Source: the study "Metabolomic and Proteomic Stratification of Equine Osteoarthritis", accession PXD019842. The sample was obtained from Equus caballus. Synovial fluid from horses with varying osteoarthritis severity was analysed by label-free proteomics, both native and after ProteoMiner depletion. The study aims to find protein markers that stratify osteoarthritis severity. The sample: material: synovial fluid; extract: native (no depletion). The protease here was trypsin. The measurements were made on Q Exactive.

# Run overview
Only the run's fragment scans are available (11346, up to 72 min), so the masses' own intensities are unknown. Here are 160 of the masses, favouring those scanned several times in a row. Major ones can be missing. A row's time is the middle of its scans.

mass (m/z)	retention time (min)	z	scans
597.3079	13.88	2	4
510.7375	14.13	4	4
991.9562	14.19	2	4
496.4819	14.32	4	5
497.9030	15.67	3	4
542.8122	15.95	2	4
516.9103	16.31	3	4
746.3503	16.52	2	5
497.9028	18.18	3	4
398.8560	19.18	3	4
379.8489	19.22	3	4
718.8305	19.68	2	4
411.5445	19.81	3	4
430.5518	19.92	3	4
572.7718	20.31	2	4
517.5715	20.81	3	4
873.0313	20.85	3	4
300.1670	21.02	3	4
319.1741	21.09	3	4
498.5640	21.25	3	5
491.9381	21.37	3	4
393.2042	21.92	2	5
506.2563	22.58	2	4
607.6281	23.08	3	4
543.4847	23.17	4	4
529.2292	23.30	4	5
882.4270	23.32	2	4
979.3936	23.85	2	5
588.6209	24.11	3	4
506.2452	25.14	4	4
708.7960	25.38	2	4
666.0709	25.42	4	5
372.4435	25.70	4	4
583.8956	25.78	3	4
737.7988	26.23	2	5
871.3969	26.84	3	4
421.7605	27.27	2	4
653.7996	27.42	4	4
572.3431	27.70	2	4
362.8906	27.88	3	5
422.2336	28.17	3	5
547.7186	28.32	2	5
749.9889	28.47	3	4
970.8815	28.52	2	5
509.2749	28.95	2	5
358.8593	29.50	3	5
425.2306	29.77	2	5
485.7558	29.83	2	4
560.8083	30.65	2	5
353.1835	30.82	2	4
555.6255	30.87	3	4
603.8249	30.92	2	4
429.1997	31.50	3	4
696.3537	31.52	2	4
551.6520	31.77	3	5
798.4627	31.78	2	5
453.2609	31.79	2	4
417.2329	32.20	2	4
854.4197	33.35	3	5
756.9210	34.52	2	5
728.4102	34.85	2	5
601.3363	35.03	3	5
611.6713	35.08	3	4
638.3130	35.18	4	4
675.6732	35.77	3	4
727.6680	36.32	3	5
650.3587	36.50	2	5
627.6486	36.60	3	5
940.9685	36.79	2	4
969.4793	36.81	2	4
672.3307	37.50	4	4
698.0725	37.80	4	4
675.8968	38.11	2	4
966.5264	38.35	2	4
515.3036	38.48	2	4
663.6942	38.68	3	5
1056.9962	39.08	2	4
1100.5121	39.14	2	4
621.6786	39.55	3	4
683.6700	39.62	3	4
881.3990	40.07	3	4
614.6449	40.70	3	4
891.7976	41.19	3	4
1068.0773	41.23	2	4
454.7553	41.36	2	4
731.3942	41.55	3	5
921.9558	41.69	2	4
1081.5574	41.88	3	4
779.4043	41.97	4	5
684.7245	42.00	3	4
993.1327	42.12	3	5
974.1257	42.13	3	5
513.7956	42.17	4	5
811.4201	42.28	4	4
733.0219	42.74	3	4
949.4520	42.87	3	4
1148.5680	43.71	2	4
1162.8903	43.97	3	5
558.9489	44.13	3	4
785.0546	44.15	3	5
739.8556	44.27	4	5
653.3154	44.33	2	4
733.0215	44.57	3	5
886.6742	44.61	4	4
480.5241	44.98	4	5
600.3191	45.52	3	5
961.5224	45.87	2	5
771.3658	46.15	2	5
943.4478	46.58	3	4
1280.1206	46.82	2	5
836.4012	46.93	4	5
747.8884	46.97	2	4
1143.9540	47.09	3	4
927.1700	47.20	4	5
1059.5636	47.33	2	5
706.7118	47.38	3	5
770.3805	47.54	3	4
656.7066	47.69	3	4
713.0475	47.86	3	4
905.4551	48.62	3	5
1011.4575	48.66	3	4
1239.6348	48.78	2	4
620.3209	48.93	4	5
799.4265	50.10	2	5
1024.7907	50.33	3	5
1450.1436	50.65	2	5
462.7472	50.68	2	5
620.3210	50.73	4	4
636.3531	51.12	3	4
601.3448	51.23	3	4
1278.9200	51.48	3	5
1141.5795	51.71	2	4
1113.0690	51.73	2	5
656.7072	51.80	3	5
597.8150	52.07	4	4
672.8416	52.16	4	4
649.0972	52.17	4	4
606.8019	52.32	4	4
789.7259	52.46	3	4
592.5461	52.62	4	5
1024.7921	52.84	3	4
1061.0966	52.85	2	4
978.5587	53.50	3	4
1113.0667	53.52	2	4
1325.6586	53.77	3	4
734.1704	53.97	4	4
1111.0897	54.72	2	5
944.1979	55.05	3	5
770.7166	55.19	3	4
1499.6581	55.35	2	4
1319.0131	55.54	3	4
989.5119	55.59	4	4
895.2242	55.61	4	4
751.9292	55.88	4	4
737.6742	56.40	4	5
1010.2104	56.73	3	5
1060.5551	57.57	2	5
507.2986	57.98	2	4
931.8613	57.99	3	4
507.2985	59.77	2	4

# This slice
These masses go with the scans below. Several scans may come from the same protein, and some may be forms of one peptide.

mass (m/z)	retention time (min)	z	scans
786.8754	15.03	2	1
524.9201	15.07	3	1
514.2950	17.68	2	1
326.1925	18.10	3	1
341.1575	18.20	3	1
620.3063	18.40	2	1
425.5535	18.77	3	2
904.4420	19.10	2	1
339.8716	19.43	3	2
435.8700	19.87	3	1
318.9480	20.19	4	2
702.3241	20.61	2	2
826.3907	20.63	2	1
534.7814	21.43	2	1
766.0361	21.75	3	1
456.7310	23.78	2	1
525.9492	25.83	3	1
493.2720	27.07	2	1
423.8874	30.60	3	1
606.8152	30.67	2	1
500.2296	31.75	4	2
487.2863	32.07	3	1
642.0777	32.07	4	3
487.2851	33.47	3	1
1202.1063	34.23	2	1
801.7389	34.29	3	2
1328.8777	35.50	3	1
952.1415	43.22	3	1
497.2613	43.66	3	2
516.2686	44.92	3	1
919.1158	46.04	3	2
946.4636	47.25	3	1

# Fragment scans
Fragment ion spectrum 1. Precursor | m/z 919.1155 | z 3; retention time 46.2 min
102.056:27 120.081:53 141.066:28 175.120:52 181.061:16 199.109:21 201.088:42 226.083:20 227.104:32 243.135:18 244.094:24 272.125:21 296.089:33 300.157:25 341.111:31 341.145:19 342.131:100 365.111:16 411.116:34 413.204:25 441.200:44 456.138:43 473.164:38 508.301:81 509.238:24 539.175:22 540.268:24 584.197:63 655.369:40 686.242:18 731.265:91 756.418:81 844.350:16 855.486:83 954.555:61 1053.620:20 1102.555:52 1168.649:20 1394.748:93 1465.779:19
Peak annotations: 175.120: y1 +R | 508.301: y4 +PVH | 655.369: y5 +F | 756.418: y6 +T | 855.486: y7 +V | 954.555: y8 +V | 1053.620: y9 +V | 1168.649: y10 +D | 1394.748: y12 +PE | 1465.779: y13 +A | 244.094: b2 +(+57.02)-EG | 226.083: b2-H2O | 341.111: b3-H2O | 456.138: b4-H2O | 584.197: b5-H2O | 731.265: b6-H2O | 844.350: b7-H2O | 199.109: int. PE-CO | 201.088: int. AE | 227.104: int. PE | 243.135: int. LE | 272.125: int. AEA | 300.157: int. EVA | 342.131: int. PED | 441.200: int. PEDV | 540.268: int. PEDVV | 102.056: Imm-E | 120.081: Imm-F
Candidates, best first:
  (+57.02)-EGDDQFLEVAEAPEDVVVTFPVHR, long shot
  E(+57.02)GDDQFLEVAEAPEDVVVTFPVHR, long shot
Protein: Alpha-1-B glycoprotein (A1BG, F6VJR6), if the peptide is right

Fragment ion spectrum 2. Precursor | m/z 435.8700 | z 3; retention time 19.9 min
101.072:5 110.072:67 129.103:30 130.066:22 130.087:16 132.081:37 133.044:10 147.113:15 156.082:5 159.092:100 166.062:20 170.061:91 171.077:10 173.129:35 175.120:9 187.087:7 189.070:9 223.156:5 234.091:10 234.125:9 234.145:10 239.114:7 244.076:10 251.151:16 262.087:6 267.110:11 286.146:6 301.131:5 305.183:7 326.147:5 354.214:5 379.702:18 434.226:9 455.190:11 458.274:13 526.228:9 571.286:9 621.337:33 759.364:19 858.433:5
Peak annotations: 147.113: y1 +K | 234.145: y2 +S | 305.183: y3 +A | 434.226: y4 +E | 571.286: y5 +H | 286.146: y5 2+ | 759.364: y7 +ST | 858.433: y8 +V | 129.103: y1-H2O | 130.087: y1-NH3 | 326.147: int. STH | 455.190: int. STHE | 110.072: Imm-H | 133.044: Imm-C(cam) | 159.092: Imm-W
Candidates, best first:
  WC(+57.02)TVSTHEASK, near certain
Protein: a variant or close relative of Serotransferrin (TF, P27425)

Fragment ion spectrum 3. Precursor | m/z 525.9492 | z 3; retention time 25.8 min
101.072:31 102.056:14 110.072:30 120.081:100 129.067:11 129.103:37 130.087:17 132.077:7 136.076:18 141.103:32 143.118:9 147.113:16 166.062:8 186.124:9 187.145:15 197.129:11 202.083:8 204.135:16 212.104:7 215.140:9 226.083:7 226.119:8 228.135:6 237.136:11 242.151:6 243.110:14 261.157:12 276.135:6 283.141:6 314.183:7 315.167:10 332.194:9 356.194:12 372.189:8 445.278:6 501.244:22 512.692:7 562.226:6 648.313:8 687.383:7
Peak annotations: 147.113: y1 +K | 204.135: y2 +G | 332.194: y3 +Q | 445.278: y4 +L | 687.383: y6 +NQ | 186.124: b1 +(+57.02)-K | 501.244: b4 +NSN | 648.313: b5 +F | 129.103: y1-H2O | 130.087: y1-NH3 | 314.183: y3-H2O | 315.167: y3-NH3 | 283.141: b2-NH3 | 356.194: int. QLN | 101.072: Imm-Q | 120.081: Imm-F
Candidates, best first:
  (+57.02)-KNSNFQLNQLQGK, toss-up
  K(+57.02)NSNFQLNQLQGK, long shot
Protein: Serotransferrin (TF, P27425), if the peptide is right

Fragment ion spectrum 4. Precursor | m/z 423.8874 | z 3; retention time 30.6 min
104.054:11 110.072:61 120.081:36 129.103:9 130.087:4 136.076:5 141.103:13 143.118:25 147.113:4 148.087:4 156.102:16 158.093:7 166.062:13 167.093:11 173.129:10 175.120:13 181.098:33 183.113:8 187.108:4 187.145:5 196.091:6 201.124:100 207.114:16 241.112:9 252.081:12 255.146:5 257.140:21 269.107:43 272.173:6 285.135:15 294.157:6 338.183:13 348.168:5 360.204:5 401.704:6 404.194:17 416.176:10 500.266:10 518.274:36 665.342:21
Peak annotations: 175.120: y1 +R | 272.173: y2 +P | 500.266: y4 +PM | 518.274: y8 2+ | 158.093: y1-NH3 | 255.146: y2-NH3 | 207.114: a2 | 104.054: Imm-M | 110.072: Imm-H | 120.081: Imm-F
Candidates, best first:
  SFVH(+57.02)LEPMPR, long shot
  SFVHLE(+57.02)PMPR, long shot
Protein: Alpha-2-macroglobulin (A2M, F6RI47), if the peptide is right

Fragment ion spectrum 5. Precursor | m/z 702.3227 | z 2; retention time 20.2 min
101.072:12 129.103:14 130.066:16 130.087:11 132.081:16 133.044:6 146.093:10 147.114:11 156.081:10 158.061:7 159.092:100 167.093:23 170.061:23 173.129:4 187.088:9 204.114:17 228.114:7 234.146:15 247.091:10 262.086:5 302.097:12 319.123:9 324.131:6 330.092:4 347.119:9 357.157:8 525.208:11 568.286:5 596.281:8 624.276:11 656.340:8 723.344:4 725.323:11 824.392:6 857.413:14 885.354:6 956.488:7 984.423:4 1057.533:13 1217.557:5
Peak annotations: 147.114: y1 +K | 234.146: y2 +S | 656.340: y5 +H(+57.02)EV | 857.413: y7 +SN | 956.488: y8 +V | 1057.533: y9 +T | 1217.557: y10 +C(+57.02) | 347.119: b2 +WC(+57.02) | 129.103: y1-H2O | 130.087: y1-NH3 | 319.123: a2 | 262.086: int. C(+57.02)T | 324.131: int. H(+57.02)E | 525.208: int. SNH(+57.02)E | 133.044: Imm-C(cam) | 159.092: Imm-W
Candidates, best first:
  WC(+57.02)TVSNH(+57.02)EVSK, toss-up
  WC(+57.02)TVSNHE(+57.02)VSK, long shot
Protein: Serotransferrin (TF, P27425), if the peptide is right

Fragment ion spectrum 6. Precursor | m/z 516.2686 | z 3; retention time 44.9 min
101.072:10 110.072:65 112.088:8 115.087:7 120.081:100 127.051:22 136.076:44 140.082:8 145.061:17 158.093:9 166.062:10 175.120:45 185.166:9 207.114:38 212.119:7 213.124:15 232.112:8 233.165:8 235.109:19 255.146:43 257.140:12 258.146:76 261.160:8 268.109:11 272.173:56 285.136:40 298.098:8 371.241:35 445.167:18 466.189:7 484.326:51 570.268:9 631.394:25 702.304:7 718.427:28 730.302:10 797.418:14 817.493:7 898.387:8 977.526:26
Peak annotations: 175.120: y1 +R | 272.173: y2 +P | 371.241: y3 +V | 484.326: y4 +I | 631.394: y5 +F | 718.427: y6 +S | 817.493: y7 +V | 977.526: y8 +C(+57.02) | 570.268: b4 | 730.302: b5 +C(+57.02) | 158.093: y1-NH3 | 255.146: y2-NH3 | 898.387: b7-H2O | 145.061: a1 | 258.146: a2 | 702.304: a5 | 207.114: int. SF-CO | 233.165: int. LF-CO | 235.109: int. SF | 257.140: int. FH-CO | 261.160: int. LF | 285.136: int. FH | 298.098: int. HC(+57.02) | 445.167: int. FHC(+57.02) | 110.072: Imm-H | 112.088: Imm-R-NH3 | 120.081: Imm-F
Candidates, best first:
  (+57.02)-DLFHC(+57.02)VSFIVPR, toss-up
  DLFH(+57.02)C(+57.02)VSFIVPR, long shot
Protein: Alpha-2-macroglobulin (A2M, F6RI47), if the peptide is right

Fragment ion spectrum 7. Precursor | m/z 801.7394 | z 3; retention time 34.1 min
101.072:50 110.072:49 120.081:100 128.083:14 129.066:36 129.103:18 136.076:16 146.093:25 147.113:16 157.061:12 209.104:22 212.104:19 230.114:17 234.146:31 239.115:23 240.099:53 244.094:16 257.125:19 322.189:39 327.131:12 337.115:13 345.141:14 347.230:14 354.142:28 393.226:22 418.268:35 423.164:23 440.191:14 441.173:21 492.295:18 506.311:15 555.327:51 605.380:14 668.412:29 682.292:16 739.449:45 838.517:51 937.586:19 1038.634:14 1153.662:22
Peak annotations: 147.113: y1 +K | 234.146: y2 +S | 347.230: y3 +L | 418.268: y4 +A | 555.327: y5 +H | 668.412: y6 +L | 739.449: y7 +A | 838.517: y8 +V | 937.586: y9 +V | 1038.634: y10 +T | 1153.662: y11 +D | 257.125: b2 +QQ | 129.103: y1-H2O | 239.115: b2-H2O | 240.099: b2-NH3 | 354.142: b3-NH3 | 440.191: b4-H2O | 441.173: b4-NH3 | 682.292: b7-H2O | 101.072: a1 | 209.104: int. HA | 212.104: int. TQ-H2O | 230.114: int. TQ | 244.094: int. QD | 322.189: int. ALH | 327.131: int. TQD-H2O | 345.141: int. TQD | 393.226: int. ALHA | 110.072: Imm-H | 120.081: Imm-F
Candidates, best first:
  QQNSQGGFSSTQDTVVALHALSK, near certain
Protein: Alpha-2-macroglobulin (A2M, F6RI47)

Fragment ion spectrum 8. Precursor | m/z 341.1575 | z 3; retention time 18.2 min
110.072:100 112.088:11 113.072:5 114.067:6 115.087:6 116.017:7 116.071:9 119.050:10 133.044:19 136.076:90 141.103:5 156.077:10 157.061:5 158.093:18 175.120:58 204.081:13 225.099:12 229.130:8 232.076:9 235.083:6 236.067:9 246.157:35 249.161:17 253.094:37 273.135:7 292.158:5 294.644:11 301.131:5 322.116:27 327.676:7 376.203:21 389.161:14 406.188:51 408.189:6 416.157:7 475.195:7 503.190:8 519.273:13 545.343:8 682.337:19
Peak annotations: 175.120: y1 +R | 246.157: y2 +A | 406.188: y3 +C(+57.02) | 519.273: y4 +I | 682.337: y5 +Y | 503.190: b4 | 158.093: y1-NH3 | 229.130: y2-NH3 | 389.161: y3-NH3 | 322.116: b3-H2O | 475.195: a4 | 204.081: int. C(+57.02)A-CO | 225.099: int. DH-CO | 232.076: int. C(+57.02)A | 253.094: int. DH | 273.135: int. HY-CO | 301.131: int. HY | 416.157: int. DHY | 110.072: Imm-H | 112.088: Imm-R-NH3 | 133.044: Imm-C(cam) | 136.076: Imm-Y
Candidates, best first:
  SDHYIC(+57.02)AR, near certain
Protein: Beta-defensin 1 (DEFB1, A0A3Q2KP77)

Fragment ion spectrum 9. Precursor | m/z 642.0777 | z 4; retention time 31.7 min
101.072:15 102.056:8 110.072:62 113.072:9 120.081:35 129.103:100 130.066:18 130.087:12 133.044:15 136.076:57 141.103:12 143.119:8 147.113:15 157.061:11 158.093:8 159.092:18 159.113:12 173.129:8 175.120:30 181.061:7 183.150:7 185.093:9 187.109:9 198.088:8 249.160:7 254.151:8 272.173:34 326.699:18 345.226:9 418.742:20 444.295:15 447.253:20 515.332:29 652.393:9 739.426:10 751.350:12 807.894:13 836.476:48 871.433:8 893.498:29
Peak annotations: 175.120: y1 +R | 345.226: y3 +VA | 444.295: y4 +V | 515.332: y5 +A | 652.393: y6 +H | 326.699: y6 2+ | 739.426: y7 +S | 836.476: y8 +P | 418.742: y8 2+ | 158.093: y1-NH3 | 159.113: int. SV-CO | 185.093: int. PS | 187.109: int. SV | 102.056: Imm-E | 110.072: Imm-H | 133.044: Imm-C(cam) | 136.076: Imm-Y
Candidates, best first:
  KSVDEYK(+57.02)DC(+57.02)YLASIPSHAVVAR, long shot
  KSVDE(+57.02)YKDC(+57.02)YLASIPSHAVVAR, long shot
  KSVDEYKD(+57.02)C(+57.02)YLASIPSHAVVAR, long shot
  KSVD(+57.02)EYKDC(+57.02)YLASIPSHAVVAR, long shot
Protein: Serotransferrin (TF, P27425), if the peptide is right

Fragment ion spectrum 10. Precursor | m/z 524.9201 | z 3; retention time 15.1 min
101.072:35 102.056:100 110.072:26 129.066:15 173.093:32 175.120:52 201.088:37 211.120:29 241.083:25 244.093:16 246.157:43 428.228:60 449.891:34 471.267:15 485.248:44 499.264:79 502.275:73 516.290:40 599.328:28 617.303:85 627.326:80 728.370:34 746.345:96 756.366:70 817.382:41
Peak annotations: 175.120: y1 +R | 246.157: y2 +A | 502.275: y4 +QQ | 617.303: y5 +D | 746.345: y6 +E | 817.382: y7 +A | 428.228: b4 | 499.264: b5 +A | 627.326: b6 +Q | 756.366: b7 +E | 485.248: y4-NH3 | 211.120: b2-NH3 | 471.267: a5 | 599.328: a6 | 728.370: a7 | 173.093: int. AE-CO | 201.088: int. AE | 244.093: int. DQ | 101.072: Imm-Q | 102.056: Imm-E
Candidates, best first:
  ARAEAQEAEDQQAR, near certain
Protein: Proprotein convertase subtilisin/kexin type 1 inhibitor (PCSK1N, A0A3Q2HJY4)

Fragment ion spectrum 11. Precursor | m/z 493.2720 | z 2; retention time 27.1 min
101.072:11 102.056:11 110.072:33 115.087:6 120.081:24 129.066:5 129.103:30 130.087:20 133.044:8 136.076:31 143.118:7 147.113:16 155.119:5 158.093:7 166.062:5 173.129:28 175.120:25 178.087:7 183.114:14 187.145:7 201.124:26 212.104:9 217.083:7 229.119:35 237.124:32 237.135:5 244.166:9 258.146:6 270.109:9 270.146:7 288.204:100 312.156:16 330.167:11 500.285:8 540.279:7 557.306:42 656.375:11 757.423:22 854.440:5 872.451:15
Peak annotations: 175.120: y1 +R | 288.204: y2 +I | 500.285: y4 +PD | 557.306: y5 +G | 656.375: y6 +V | 757.423: y7 +T | 872.451: y8 +D | 229.119: b2 +ID | 330.167: b3 +T | 158.093: y1-NH3 | 540.279: y5-NH3 | 854.440: y8-H2O | 312.156: b3-H2O | 201.124: a2 | 217.083: int. DT | 258.146: int. TVG | 270.109: int. GPD
Candidates, best first:
  IDTVGPDIR, near certain
Protein: Myocilin (MYOC, F6QKR7)

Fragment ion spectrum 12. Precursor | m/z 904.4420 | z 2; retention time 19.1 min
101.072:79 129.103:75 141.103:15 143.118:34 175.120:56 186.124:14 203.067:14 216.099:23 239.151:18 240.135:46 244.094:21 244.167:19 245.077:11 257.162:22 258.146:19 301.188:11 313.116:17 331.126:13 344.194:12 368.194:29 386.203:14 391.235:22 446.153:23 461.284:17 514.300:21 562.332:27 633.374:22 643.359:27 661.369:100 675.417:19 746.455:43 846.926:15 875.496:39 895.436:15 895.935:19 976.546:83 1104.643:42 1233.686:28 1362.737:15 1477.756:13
Peak annotations: 175.120: y1 +R | 461.284: y4 +SAK | 562.332: y5 +T | 675.417: y6 +L | 746.455: y7 +A | 875.496: y8 +E | 976.546: y9 +T | 1104.643: y10 +K | 1233.686: y11 +E | 1362.737: y12 +E | 1477.756: y13 +D | 846.926: y15 2+ +SQ | 203.067: b2 +DS | 331.126: b3 +Q | 446.153: b4 +D | 313.116: b3-H2O | 895.436: precursor-H2O 2+ | 216.099: int. SQ | 240.135: int. EK-H2O | 244.094: int. QD | 245.077: int. DE | 258.146: int. EK | 101.072: Imm-Q | 895.935: precursor-H2O 2+ M+1
Candidates, best first:
  DSQDEEKTEALTSAKR, near certain
Protein: Gelsolin (GSN, Q28372)

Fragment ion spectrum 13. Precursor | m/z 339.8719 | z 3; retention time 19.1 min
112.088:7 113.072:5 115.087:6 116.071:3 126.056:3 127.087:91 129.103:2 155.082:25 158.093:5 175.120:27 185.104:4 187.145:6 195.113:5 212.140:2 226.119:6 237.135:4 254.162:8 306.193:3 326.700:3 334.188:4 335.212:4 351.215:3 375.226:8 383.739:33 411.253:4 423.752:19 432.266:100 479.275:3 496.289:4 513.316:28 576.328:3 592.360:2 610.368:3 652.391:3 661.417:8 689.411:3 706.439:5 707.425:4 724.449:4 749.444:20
Peak annotations: 175.120: y1 +R | 513.316: y4 +PQL | 335.212: y5 2+ +R | 383.739: y6 2+ +P | 432.266: y7 2+ +P | 155.082: b2 +GP | 158.093: y1-NH3 | 496.289: y4-NH3 | 652.391: y5-NH3 | 326.700: y5-NH3 2+ | 749.444: y6-NH3 | 375.226: y6-NH3 2+ | 423.752: y7-NH3 2+ | 127.087: a2 | 195.113: int. PP | 226.119: int. PQ | 254.162: int. PR | 351.215: int. PPR | 479.275: int. PRPQ | 576.328: int. PPRPQ | 592.360: int. PRPQL | 689.411: int. PPRPQL | 112.088: Imm-R-NH3
Candidates, best first:
  GPPPRPQLR, near certain
Protein: Alpha-1-B glycoprotein (A1BG, F6VJR6)

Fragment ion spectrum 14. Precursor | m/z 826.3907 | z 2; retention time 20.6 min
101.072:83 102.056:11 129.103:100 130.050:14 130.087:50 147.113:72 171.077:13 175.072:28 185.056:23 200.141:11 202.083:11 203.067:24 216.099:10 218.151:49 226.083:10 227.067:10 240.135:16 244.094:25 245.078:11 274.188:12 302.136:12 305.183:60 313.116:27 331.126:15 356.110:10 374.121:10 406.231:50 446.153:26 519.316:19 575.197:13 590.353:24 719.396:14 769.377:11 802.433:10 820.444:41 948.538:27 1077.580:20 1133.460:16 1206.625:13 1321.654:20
Relative to scan 12, this peptide measures about 156.10 Da lighter. Shared peaks include scan 12's b2, b3 and b4. Moved by the same mass: scan 12's y4 to 305.183 (y3 here), y5 to 406.231 (y4 here), y6 to 519.316 (y5 here), y7 to 590.353 (y6 here), y8 to 719.396 (y7 here).
Peak annotations: 147.113: y1 +K | 218.151: y2 +A | 305.183: y3 +S | 406.231: y4 +T | 519.316: y5 +L | 590.353: y6 +A | 719.396: y7 +E | 820.444: y8 +T | 948.538: y9 +K | 1077.580: y10 +E | 1206.625: y11 +E | 1321.654: y12 +D | 203.067: b2 +DS | 331.126: b3 +Q | 446.153: b4 +D | 575.197: b5 +E | 1133.460: b10 | 129.103: y1-H2O | 130.087: y1-NH3 | 200.141: y2-H2O | 802.433: y8-H2O | 185.056: b2-H2O | 313.116: b3-H2O | 175.072: a2 | 216.099: int. SQ | 227.067: int. DE-H2O | 244.094: int. QD | 245.078: int. DE | 302.136: int. TEA | 356.110: int. DEE-H2O | 374.121: int. DEE | 101.072: Imm-Q | 102.056: Imm-E
Candidates, best first:
  DSQDEEKTEALTSAK, near certain
Protein: Gelsolin (GSN, Q28372)

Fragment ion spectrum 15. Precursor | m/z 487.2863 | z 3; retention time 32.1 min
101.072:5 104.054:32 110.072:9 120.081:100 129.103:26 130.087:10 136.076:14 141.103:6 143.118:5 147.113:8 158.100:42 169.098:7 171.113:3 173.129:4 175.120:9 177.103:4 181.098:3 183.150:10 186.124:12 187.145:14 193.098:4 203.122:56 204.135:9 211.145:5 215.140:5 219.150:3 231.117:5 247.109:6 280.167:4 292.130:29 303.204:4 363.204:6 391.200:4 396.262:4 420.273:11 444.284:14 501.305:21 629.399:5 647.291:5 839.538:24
Peak annotations: 147.113: y1 +K | 444.284: y4 +PTV | 629.399: y5 +K(+57.02) | 839.538: y7 +PL | 420.273: y7 2+ | 231.117: b2 +MV | 129.103: y1-H2O | 130.087: y1-NH3 | 203.122: a2 | 183.150: int. PL-CO | 211.145: int. PL | 292.130: int. SGF | 391.200: int. VSGF | 396.262: int. PLK(+57.02) | 104.054: Imm-M | 120.081: Imm-F
Candidates, best first:
  MVSGFVPLK(+57.02)PTVK, long shot
Protein: Alpha-2-macroglobulin (A2M, F6RI47), if the peptide is right

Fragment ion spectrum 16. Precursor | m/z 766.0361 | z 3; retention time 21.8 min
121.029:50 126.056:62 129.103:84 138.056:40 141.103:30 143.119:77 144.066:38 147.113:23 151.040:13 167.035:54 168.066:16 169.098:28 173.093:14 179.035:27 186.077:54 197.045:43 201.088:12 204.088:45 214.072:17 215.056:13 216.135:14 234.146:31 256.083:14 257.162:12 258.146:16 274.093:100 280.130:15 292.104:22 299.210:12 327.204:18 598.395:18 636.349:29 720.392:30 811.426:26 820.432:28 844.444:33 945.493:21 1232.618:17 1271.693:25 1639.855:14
Peak annotations: 147.113: y1 +K | 234.146: y2 +S | 844.444: y8 | 945.493: y9 +T | 1271.693: y12 +PTK | 636.349: y12 2+ | 720.392: y14 2+ +PA | 201.088: b2 +EA | 129.103: y1-H2O | 216.135: y2-H2O | 280.130: b3-H2O | 173.093: a2 | 138.056: HexNAc fragment | 144.066: HexNAc fragment | 168.066: HexNAc-2H2O | 186.077: HexNAc-H2O | 204.088: HexNAc | 274.093: NeuAc-H2O | 292.104: NeuAc | 820.432: Y0 2+ | 1639.855: Y0 | 141.103: int. AP-CO | 169.098: int. AP | 327.204: int. PTK
Candidates, best first:
  EAPAPTKTPVAVDESK with O-linked sugar of composition HexNAc1Hex1NeuAc1 (+656.228 Da) (unlocalised), very likely
Protein: ECRG4 augurin (A0A9L0SGK4)

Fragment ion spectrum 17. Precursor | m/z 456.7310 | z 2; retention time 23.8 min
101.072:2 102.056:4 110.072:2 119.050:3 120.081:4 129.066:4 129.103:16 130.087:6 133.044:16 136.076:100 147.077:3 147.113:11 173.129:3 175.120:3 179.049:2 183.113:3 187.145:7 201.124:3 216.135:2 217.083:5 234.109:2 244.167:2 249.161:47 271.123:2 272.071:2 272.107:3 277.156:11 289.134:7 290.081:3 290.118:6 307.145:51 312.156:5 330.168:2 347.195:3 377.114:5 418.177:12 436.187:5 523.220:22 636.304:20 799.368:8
Peak annotations: 147.113: y1 +K | 307.145: y2 +C(+57.02) | 436.187: y3 +E | 523.220: y4 +S | 636.304: y5 +L | 799.368: y6 +Y | 277.156: b2 +IY | 129.103: y1-H2O | 130.087: y1-NH3 | 289.134: y2-H2O | 290.118: y2-NH3 | 418.177: y3-H2O | 249.161: a2 | 173.129: int. LS-CO | 183.113: int. LS-H2O | 201.124: int. LS | 217.083: int. SE | 272.071: int. EC(+57.02)-H2O | 290.081: int. EC(+57.02) | 312.156: int. LSE-H2O | 330.168: int. LSE | 377.114: int. SEC(+57.02) | 102.056: Imm-E | 133.044: Imm-C(cam) | 136.076: Imm-Y
Candidates, best first:
  IYLSEC(+57.02)K, near certain
Protein: Plasminogen (PLG, A0A9L0SQ87)

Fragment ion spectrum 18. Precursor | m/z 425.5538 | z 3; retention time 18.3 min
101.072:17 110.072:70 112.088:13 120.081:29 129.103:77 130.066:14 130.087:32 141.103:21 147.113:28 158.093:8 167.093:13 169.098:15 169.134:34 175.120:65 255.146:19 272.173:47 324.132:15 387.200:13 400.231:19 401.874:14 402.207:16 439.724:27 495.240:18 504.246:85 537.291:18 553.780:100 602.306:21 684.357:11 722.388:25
Peak annotations: 175.120: y1 +R | 272.173: y2 +P | 400.231: y3 +Q | 537.291: y4 +H | 684.357: y5 +F | 439.724: y6 2+ +H(+57.02) | 504.246: y7 2+ +E | 553.780: y8 2+ +V | 602.306: y9 2+ +P | 401.874: y9 3+ | 169.098: b2 +AP | 158.093: y1-NH3 | 255.146: y2-NH3 | 495.240: y7-H2O 2+ | 141.103: a2 | 324.132: int. EH(+57.02) | 101.072: Imm-Q | 110.072: Imm-H | 112.088: Imm-R-NH3 | 120.081: Imm-F | 402.207: y9 3+ M+1
Candidates, best first:
  APVEH(+57.02)FHQPR, likely
Protein: Alpha-2-macroglobulin (A2M, F6RI47), if the peptide is right

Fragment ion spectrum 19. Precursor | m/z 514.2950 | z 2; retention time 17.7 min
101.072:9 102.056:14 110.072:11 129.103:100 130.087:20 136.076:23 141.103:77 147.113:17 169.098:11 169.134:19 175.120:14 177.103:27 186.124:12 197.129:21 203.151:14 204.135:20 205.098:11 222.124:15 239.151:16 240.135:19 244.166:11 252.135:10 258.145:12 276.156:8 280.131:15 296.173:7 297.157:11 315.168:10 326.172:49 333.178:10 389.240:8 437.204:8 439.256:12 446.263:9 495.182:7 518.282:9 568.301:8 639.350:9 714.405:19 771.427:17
Peak annotations: 147.113: y1 +K | 276.156: y2 +E | 389.240: y3 +I | 518.282: y4 +E | 714.405: y6 +PV | 186.124: b1 +(+57.02)-K | 639.350: b5 | 129.103: y1-H2O | 130.087: y1-NH3 | 258.145: y2-H2O | 296.173: b2-H2O | 297.157: b2-NH3 | 101.072: Imm-Q | 102.056: Imm-E
Candidates, best first:
  (+57.02)-KQPVEIEK, toss-up
  K(+57.02)QPVEIEK, long shot
Protein: Haptoglobin (LOC100067869, F6XWM5), if the peptide is right

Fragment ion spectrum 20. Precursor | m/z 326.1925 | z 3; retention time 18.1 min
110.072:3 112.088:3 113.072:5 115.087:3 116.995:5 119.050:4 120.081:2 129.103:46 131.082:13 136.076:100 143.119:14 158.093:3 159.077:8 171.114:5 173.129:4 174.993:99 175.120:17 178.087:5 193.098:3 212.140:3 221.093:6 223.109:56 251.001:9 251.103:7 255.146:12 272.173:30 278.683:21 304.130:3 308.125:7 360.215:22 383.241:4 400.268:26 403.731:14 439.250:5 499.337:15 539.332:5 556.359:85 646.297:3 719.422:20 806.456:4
Peak annotations: 175.120: y1 +R | 272.173: y2 +P | 400.268: y3 +K | 499.337: y4 +V | 556.359: y5 +G | 278.683: y5 2+ | 719.422: y6 +Y | 360.215: y6 2+ | 806.456: y7 +S | 403.731: y7 2+ | 439.250: y8 2+ +A | 171.114: b2 +VA | 158.093: y1-NH3 | 255.146: y2-NH3 | 383.241: y3-NH3 | 539.332: y5-NH3 | 143.119: a2 | 131.082: int. AS-CO | 159.077: int. AS | 193.098: int. YG-CO | 221.093: int. YG | 223.109: int. SY-CO | 251.103: int. SY | 308.125: int. SYG | 112.088: Imm-R-NH3 | 136.076: Imm-Y
Candidates, best first:
  VASYGVKPR, near certain
Protein: Complement factor B (CFB, A0A3Q2IDD2)

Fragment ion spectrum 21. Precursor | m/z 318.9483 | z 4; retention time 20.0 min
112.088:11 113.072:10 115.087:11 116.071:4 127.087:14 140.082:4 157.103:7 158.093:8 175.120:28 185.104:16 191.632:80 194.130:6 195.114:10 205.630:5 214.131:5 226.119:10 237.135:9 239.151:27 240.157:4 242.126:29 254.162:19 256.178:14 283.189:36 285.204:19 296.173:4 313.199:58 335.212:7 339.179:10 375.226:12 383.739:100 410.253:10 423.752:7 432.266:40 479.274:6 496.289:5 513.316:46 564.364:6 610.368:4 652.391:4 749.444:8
Compared with scan 13, the neutral mass is about 255.17 Da heavier. Recurring here: scan 13's y1, y4, y5 2+, y6 2+ and y7 2+. Moved by the same mass: that scan's b2 to 410.253 (b4 here).
Peak annotations: 175.120: y1 +R | 513.316: y4 +PQL | 335.212: y5 2+ +R | 383.739: y6 2+ +P | 432.266: y7 2+ +P | 256.178: b2 +VR | 313.199: b3 +G | 157.103: b3 2+ | 410.253: b4 +P | 205.630: b4 2+ | 158.093: y1-NH3 | 496.289: y4-NH3 | 652.391: y5-NH3 | 749.444: y6-NH3 | 375.226: y6-NH3 2+ | 423.752: y7-NH3 2+ | 239.151: b2-NH3 | 296.173: b3-NH3 | 285.204: a3 | 195.114: int. PP | 214.131: int. RG | 226.119: int. PQ | 254.162: int. PR | 479.274: int. PRPQ | 112.088: Imm-R-NH3
Candidates, best first:
  VRGPPPRPQLR, near certain
Protein: Alpha-1-B glycoprotein (A1BG, F6VJR6)

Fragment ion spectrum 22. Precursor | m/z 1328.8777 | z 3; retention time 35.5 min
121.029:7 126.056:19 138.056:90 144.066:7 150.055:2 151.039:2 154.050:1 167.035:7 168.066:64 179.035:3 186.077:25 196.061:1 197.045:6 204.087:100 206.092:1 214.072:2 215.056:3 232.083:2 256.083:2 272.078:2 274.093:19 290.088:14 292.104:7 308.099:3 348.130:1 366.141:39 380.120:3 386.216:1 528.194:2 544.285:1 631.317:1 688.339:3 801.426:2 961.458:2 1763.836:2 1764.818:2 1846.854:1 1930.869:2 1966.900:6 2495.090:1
Peak annotations: 386.216: y4 | 544.285: y6 +AS | 631.317: y7 +S | 688.339: y8 +G | 801.426: y9 +I | 961.458: y10 +C(+57.02) | 138.056: HexNAc fragment | 144.066: HexNAc fragment | 168.066: HexNAc-2H2O | 186.077: HexNAc-H2O | 204.087: HexNAc | 290.088: NeuGc-H2O | 308.099: NeuGc | 366.141: HexHexNAc | 528.194: Hex2HexNAc | 1763.836: Y0 | 1966.900: Y1
Candidates, best first:
  NSTLC(+57.02)NLC(+57.02)IGSASGPGR plus an N-glycan near 2221 Da; its composition is open, very likely
Protein: Serotransferrin (TF, P27425)

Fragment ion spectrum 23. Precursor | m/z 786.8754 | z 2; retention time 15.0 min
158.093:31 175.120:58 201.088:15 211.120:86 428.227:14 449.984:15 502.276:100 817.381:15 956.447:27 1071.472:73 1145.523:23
The same neutral mass as scan 10, at another charge and at about the same time. Recurring here: that scan's b4, y1, y4 and y7.
Peak annotations: 175.120: y1 +R | 502.276: y4 +QQA | 817.381: y7 +AED | 1145.523: y10 +AQE | 428.227: b4 | 956.447: b9 | 1071.472: b10 +D | 158.093: y1-NH3 | 211.120: b2-NH3 | 201.088: int. AE
Candidates, best first:
  ARAEAQEAEDQQAR, very likely
Protein: Proprotein convertase subtilisin/kexin type 1 inhibitor (PCSK1N, A0A3Q2HJY4)

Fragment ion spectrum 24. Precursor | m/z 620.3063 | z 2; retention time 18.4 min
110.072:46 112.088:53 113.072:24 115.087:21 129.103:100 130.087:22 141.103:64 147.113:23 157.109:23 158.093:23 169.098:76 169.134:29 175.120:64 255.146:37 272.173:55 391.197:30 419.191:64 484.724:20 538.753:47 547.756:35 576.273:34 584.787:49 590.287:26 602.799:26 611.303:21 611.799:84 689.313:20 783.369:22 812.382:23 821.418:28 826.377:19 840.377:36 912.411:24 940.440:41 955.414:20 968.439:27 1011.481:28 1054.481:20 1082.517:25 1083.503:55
Peak annotations: 175.120: y1 +R | 272.173: y2 +P | 821.418: y6 | 584.787: y9 2+ +PVE(+21.98) | 169.098: b2 +AP | 419.191: b4 +VE(+21.98) | 840.377: b7 +HFH | 968.439: b8 +Q | 484.724: b8 2+ | 157.109: y1-H2O | 158.093: y1-NH3 | 255.146: y2-NH3 | 955.414: y7-NH3 | 1054.481: y8-NH3 | 576.273: y9-NH3 2+ | 141.103: a2 | 391.197: a4 | 812.382: a7 | 940.440: a8 | 611.303: precursor-H2O 2+ | 110.072: Imm-H | 112.088: Imm-R-NH3
Candidates, best first:
  APVEHFHQPR + a sodium ion in place of a proton (+21.982 Da) (site open), very likely
Protein: Alpha-2-macroglobulin (A2M, F6RI47)

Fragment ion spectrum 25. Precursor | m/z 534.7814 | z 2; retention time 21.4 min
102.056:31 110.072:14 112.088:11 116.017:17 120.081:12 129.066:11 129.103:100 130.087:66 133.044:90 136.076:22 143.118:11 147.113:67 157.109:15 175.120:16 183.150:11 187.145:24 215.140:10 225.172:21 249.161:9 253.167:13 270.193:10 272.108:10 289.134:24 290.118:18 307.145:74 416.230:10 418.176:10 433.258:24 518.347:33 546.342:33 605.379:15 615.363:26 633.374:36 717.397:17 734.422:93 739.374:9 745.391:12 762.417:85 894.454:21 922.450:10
Relative to scan 17, this peptide measures about 156.10 Da heavier. Shared peaks include that scan's y1 and y2. Moved by the same mass: scan 17's b2 to 433.258 (b3 here).
Peak annotations: 147.113: y1 +K | 307.145: y2 +C(+57.02) | 270.193: b2 +RI | 433.258: b3 +Y | 546.342: b4 +L | 633.374: b5 +S | 762.417: b6 +E | 922.450: b7 +C(+57.02) | 129.103: y1-H2O | 130.087: y1-NH3 | 289.134: y2-H2O | 290.118: y2-NH3 | 418.176: y3-H2O | 253.167: b2-NH3 | 416.230: b3-NH3 | 615.363: b5-H2O | 745.391: b6-NH3 | 518.347: a4 | 605.379: a5 | 734.422: a6 | 894.454: a7 | 102.056: Imm-E | 112.088: Imm-R-NH3 | 133.044: Imm-C(cam) | 136.076: Imm-Y
Candidates, best first:
  RIYLSEC(+57.02)K, near certain
Protein: Plasminogen (PLG, A0A9L0SQ87)

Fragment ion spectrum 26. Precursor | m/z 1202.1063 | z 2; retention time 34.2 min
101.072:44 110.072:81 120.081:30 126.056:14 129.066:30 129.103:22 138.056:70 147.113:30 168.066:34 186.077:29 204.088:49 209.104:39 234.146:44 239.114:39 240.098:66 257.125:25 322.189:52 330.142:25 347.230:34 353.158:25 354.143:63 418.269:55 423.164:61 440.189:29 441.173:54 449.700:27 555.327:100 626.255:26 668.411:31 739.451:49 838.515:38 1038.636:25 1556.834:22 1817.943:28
Same neutral mass as scan 7, at another charge and at about the same time. Recurring here: scan 7's y2, y3, y4, y5, y6, y7, y8 and y10.
Peak annotations: 147.113: y1 +K | 234.146: y2 +S | 347.230: y3 +L | 418.269: y4 +A | 555.327: y5 +H | 668.411: y6 +L | 739.451: y7 +A | 838.515: y8 +V | 1038.636: y10 +TV | 1556.834: y15 | 1817.943: y18 +GGF | 257.125: b2 +QQ | 129.103: y1-H2O | 239.114: b2-H2O | 240.098: b2-NH3 | 353.158: b3-H2O | 354.143: b3-NH3 | 440.189: b4-H2O | 441.173: b4-NH3 | 626.255: b6-NH3 | 101.072: a1 | 209.104: int. HA | 322.189: int. ALH | 330.142: int. QNS | 110.072: Imm-H | 120.081: Imm-F
Candidates, best first:
  QQNSQGGFSSTQDTVVALHALSK, near certain
Protein: Alpha-2-macroglobulin (A2M, F6RI47)

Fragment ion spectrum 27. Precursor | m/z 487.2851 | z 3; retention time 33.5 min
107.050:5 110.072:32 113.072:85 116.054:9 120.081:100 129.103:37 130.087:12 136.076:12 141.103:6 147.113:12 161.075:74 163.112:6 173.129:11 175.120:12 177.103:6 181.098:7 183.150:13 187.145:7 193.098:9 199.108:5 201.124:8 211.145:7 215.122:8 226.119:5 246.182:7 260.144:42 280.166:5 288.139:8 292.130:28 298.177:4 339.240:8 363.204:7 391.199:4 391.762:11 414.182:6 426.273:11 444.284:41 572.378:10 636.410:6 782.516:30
Peak annotations: 147.113: y1 +K | 246.182: y2 +V | 444.284: y4 +PT | 572.378: y5 +K | 782.516: y7 +PL | 391.762: y7 2+ | 288.139: b2 +(+57.02)-MV | 129.103: y1-H2O | 130.087: y1-NH3 | 426.273: y4-H2O | 414.182: b4-H2O | 161.075: a1 | 260.144: a2 | 173.129: int. TV-CO | 181.098: int. PT-H2O | 183.150: int. PL-CO | 199.108: int. PT | 201.124: int. TV | 211.145: int. PL | 280.166: int. PTV-H2O | 292.130: int. SGF | 298.177: int. PTV | 339.240: int. PLK | 391.199: int. VSGF | 636.410: int. PLKPTV | 120.081: Imm-F
Candidates, best first:
  (+57.02)-MVSGFVPLKPTVK, likely
Protein: Alpha-2-macroglobulin (A2M, F6RI47), if the peptide is right

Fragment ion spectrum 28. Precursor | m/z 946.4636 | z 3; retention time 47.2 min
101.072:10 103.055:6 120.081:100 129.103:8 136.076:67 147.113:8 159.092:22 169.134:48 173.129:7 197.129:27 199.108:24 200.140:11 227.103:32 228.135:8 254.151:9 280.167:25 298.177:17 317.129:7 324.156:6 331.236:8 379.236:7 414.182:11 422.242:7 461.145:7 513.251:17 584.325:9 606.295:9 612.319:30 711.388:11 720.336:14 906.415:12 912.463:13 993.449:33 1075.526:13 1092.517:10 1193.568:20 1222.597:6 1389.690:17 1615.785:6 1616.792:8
Peak annotations: 147.113: y1 +K | 331.236: y3 +AL | 606.295: y5 +C(+57.02)D | 720.336: y6 +N | 906.415: y7 +W | 993.449: y8 +S | 1092.517: y9 +V | 1193.568: y10 +T | 1389.690: y12 +PV | 1615.785: y14 +PE | 197.129: b2 +VP | 513.251: b5 +VGC(+57.02) | 612.319: b6 +V | 711.388: b7 +V | 912.463: b9 +SN | 1075.526: b10 +Y | 1222.597: b11 +F | 129.103: y1-H2O | 169.134: a2 | 584.325: a6 | 199.108: int. PE-CO | 227.103: int. PE | 254.151: int. PVG | 280.167: int. PVT-H2O | 298.177: int. PVT | 317.129: int. VGC(+57.02) | 324.156: int. PEP | 414.182: int. PVGC(+57.02) | 461.145: int. NC(+57.02)DA | 120.081: Imm-F | 136.076: Imm-Y | 159.092: Imm-W | 1616.792: y14 M+1
Candidates, best first:
  VPVGC(+57.02)VVSNYFPEPVTVSWNC(+57.02)DALK, likely

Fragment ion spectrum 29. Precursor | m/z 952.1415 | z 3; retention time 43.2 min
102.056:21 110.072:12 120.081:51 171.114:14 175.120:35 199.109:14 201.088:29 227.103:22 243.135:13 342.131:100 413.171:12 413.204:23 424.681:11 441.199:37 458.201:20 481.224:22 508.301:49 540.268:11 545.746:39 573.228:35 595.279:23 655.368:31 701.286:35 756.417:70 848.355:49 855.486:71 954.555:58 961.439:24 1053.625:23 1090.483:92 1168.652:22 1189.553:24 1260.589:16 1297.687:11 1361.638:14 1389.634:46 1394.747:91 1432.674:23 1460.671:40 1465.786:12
Peak annotations: 175.120: y1 +R | 508.301: y4 +PVH | 655.368: y5 +F | 756.417: y6 +T | 855.486: y7 +V | 954.555: y8 +V | 1053.625: y9 +V | 1168.652: y10 +D | 1297.687: y11 +E | 1394.747: y12 +P | 1465.786: y13 +A | 458.201: b4 | 573.228: b5 +D | 701.286: b6 +Q | 848.355: b7 +F | 424.681: b7 2+ | 961.439: b8 +L | 481.224: b8 2+ | 1090.483: b9 +E | 545.746: b9 2+ | 1189.553: b10 +V | 595.279: b10 2+ | 1260.589: b11 +A | 1389.634: b12 +E | 1460.671: b13 +A | 1361.638: a12 | 1432.674: a13 | 171.114: int. VA | 199.109: int. PE-CO | 201.088: int. AE | 227.103: int. PE | 243.135: int. LE | 342.131: int. PED | 413.171: int. APED | 441.199: int. PEDV | 540.268: int. PEDVV | 102.056: Imm-E | 110.072: Imm-H | 120.081: Imm-F
Candidates, best first:
  REGDDQFLEVAEAPEDVVVTFPVHR, near certain
Protein: Alpha-1-B glycoprotein (A1BG, F6VJR6)

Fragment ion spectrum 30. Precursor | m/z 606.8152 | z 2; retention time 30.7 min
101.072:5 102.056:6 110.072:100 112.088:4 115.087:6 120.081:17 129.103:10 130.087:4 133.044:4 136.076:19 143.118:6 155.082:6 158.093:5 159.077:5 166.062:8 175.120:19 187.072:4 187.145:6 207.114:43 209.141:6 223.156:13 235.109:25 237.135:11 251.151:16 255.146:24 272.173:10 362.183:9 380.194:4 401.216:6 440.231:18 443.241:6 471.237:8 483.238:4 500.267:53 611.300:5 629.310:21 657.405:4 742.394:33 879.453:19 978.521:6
Peak annotations: 175.120: y1 +R | 272.173: y2 +P | 500.267: y4 +PM | 629.310: y5 +E | 742.394: y6 +L | 879.453: y7 +H | 440.231: y7 2+ | 978.521: y8 +V | 235.109: b2 +SF | 471.237: b4 +VH | 158.093: y1-NH3 | 255.146: y2-NH3 | 483.238: y4-NH3 | 611.300: y5-H2O | 207.114: a2 | 443.241: a4 | 209.141: int. VH-CO | 223.156: int. HL-CO | 237.135: int. VH | 251.151: int. HL | 362.183: int. HLE-H2O | 380.194: int. HLE | 102.056: Imm-E | 110.072: Imm-H | 112.088: Imm-R-NH3 | 120.081: Imm-F
Candidates, best first:
  SFVHLEPMPR, near certain
Protein: Alpha-2-macroglobulin (A2M, F6RI47)

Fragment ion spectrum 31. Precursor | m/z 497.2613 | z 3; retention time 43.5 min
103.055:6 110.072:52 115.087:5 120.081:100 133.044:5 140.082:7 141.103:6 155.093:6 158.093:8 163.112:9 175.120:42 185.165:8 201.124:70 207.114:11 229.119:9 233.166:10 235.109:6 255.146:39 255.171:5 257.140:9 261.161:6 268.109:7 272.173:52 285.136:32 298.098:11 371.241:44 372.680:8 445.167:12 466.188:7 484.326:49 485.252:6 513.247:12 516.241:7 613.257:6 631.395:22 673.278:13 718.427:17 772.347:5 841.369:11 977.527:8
Peak annotations: 175.120: y1 +R | 272.173: y2 +P | 371.241: y3 +V | 484.326: y4 +I | 631.395: y5 +F | 718.427: y6 +S | 977.527: y8 +C(+57.02)V | 229.119: b2 +DL | 513.247: b4 +FH | 673.278: b5 +C(+57.02) | 772.347: b6 +V | 158.093: y1-NH3 | 255.146: y2-NH3 | 841.369: b7-H2O | 201.124: a2 | 485.252: a4 | 207.114: int. SF-CO | 233.166: int. LF-CO | 235.109: int. SF | 257.140: int. FH-CO | 261.161: int. LF | 285.136: int. FH | 298.098: int. HC(+57.02) | 445.167: int. FHC(+57.02) | 110.072: Imm-H | 120.081: Imm-F | 133.044: Imm-C(cam)
Candidates, best first:
  DLFHC(+57.02)VSFIVPR, near certain
Protein: Alpha-2-macroglobulin (A2M, F6RI47)

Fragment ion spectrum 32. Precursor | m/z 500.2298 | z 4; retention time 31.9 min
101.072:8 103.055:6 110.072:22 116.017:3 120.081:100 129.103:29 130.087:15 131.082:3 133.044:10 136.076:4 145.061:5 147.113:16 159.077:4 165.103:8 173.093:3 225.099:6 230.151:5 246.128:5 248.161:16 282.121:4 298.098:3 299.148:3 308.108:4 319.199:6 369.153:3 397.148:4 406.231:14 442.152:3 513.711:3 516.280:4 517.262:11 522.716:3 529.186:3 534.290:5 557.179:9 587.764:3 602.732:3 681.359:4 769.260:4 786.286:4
Peak annotations: 147.113: y1 +K | 248.161: y2 +T | 319.199: y3 +A | 406.231: y4 +S | 534.290: y5 +Q | 681.359: y6 +F | 397.148: b4 | 557.179: b5 +C(+57.02) | 769.260: b7 +PD | 522.716: b9 2+ +KF | 602.732: b10 2+ +C(+57.02) | 129.103: y1-H2O | 130.087: y1-NH3 | 230.151: y2-H2O | 516.280: y5-H2O | 517.262: y5-NH3 | 513.711: b9-H2O 2+ | 145.061: a2 | 369.153: a4 | 529.186: a5 | 131.082: int. SA-CO | 159.077: int. SA | 173.093: int. AT | 225.099: int. SH | 282.121: int. GSH | 298.098: int. HC(+57.02) | 308.108: int. FC(+57.02) | 442.152: int. GSHC(+57.02) | 101.072: Imm-Q | 110.072: Imm-H | 120.081: Imm-F | 133.044: Imm-C(cam)
Candidates, best first:
  N(+0.98)GSHC(+57.02)PDKFC(+57.02)LFQSATK, near certain
Protein: Serotransferrin (TF, P27425)

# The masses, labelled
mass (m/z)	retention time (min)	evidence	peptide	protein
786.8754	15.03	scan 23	ARAEAQEAEDQQAR	PCSK1N
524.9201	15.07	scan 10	ARAEAQEAEDQQAR	PCSK1N
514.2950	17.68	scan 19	(+57.02)-KQPVEIEK (only a guess)	Haptoglobin (F6XWM5), if the peptide is right
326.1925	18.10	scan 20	VASYGVKPR	CFB
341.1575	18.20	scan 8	SDHYIC(+57.02)AR	DEFB1
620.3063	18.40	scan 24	APVEHFHQPR with a sodium ion in place of a proton (+21.982 Da); the site is not settled	A2M
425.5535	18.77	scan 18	APVEH(+57.02)FHQPR (uncertain)	A2M, if the peptide is right
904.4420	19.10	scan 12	DSQDEEKTEALTSAKR	GSN
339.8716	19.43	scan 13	GPPPRPQLR	A1BG
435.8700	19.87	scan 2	WC(+57.02)TVSTHEASK	a variant or close relative of TF
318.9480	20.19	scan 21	VRGPPPRPQLR	A1BG
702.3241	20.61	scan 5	WC(+57.02)TVSNH(+57.02)EVSK (uncertain)	TF, if the peptide is right
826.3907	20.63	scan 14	DSQDEEKTEALTSAK	GSN
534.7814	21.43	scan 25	RIYLSEC(+57.02)K	PLG
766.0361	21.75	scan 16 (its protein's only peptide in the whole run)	EAPAPTKTPVAVDESK, carrying O-linked sugar of composition HexNAc1Hex1NeuAc1 (+656.228 Da) at an undetermined site	ECRG4 augurin (A0A9L0SGK4) (rests on one peptide)
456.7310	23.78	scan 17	IYLSEC(+57.02)K	PLG
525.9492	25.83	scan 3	(+57.02)-KNSNFQLNQLQGK (uncertain)	TF, if the peptide is right
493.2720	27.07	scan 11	IDTVGPDIR	MYOC
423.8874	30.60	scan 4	SFVH(+57.02)LEPMPR (only a guess)	A2M, if the peptide is right
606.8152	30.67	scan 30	SFVHLEPMPR	A2M
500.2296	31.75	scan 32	N(+0.98)GSHC(+57.02)PDKFC(+57.02)LFQSATK	TF
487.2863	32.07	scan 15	MVSGFVPLK(+57.02)PTVK (only a guess)	A2M, if the peptide is right
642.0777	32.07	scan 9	KSVDEYK(+57.02)DC(+57.02)YLASIPSHAVVAR (only a guess)	TF, if the peptide is right
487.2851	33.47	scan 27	(+57.02)-MVSGFVPLKPTVK (uncertain)	A2M, if the peptide is right
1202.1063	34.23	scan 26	QQNSQGGFSSTQDTVVALHALSK	A2M
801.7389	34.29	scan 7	QQNSQGGFSSTQDTVVALHALSK	A2M
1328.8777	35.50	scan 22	NSTLC(+57.02)NLC(+57.02)IGSASGPGR carrying about 2221 Da of N-glycan of unsettled composition	TF
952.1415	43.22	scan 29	REGDDQFLEVAEAPEDVVVTFPVHR	A1BG
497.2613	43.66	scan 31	DLFHC(+57.02)VSFIVPR	A2M
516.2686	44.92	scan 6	(+57.02)-DLFHC(+57.02)VSFIVPR (only a guess)	A2M, if the peptide is right
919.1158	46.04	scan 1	(+57.02)-EGDDQFLEVAEAPEDVVVTFPVHR (only a guess)	A1BG, if the peptide is right
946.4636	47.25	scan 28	VPVGC(+57.02)VVSNYFPEPVTVSWNC(+57.02)DALK (uncertain)	-

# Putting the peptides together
- Scans 2, 22 and 32: 3 peptides of Serotransferrin (TF, P27425) or of its close relatives. Scans 3, 5 and 9 may belong here too.
- Scans 7, 24, 26, 30 and 31: 4 peptides of Alpha-2-macroglobulin (A2M, F6RI47). These scans cover residues 82-93, 457-466, 1194-1203 and 1244-1266 of its 1476 residues. Scans 4, 6, 15, 18 and 27 may belong here too.
- Scans 12 and 14: 2 peptides of Gelsolin (GSN, Q28372). These scans cover residues 663-678 of its 731 residues.
- Scans 13, 21 and 29: 3 peptides of Alpha-1-B glycoprotein (A1BG, F6VJR6). These scans cover residues 155-179 and 406-416 of its 506 residues. Scan 1 may belong here too.
- Scans 17 and 25: 2 peptides of Plasminogen (PLG, A0A9L0SQ87). These scans cover residues 164-171 of its 878 residues.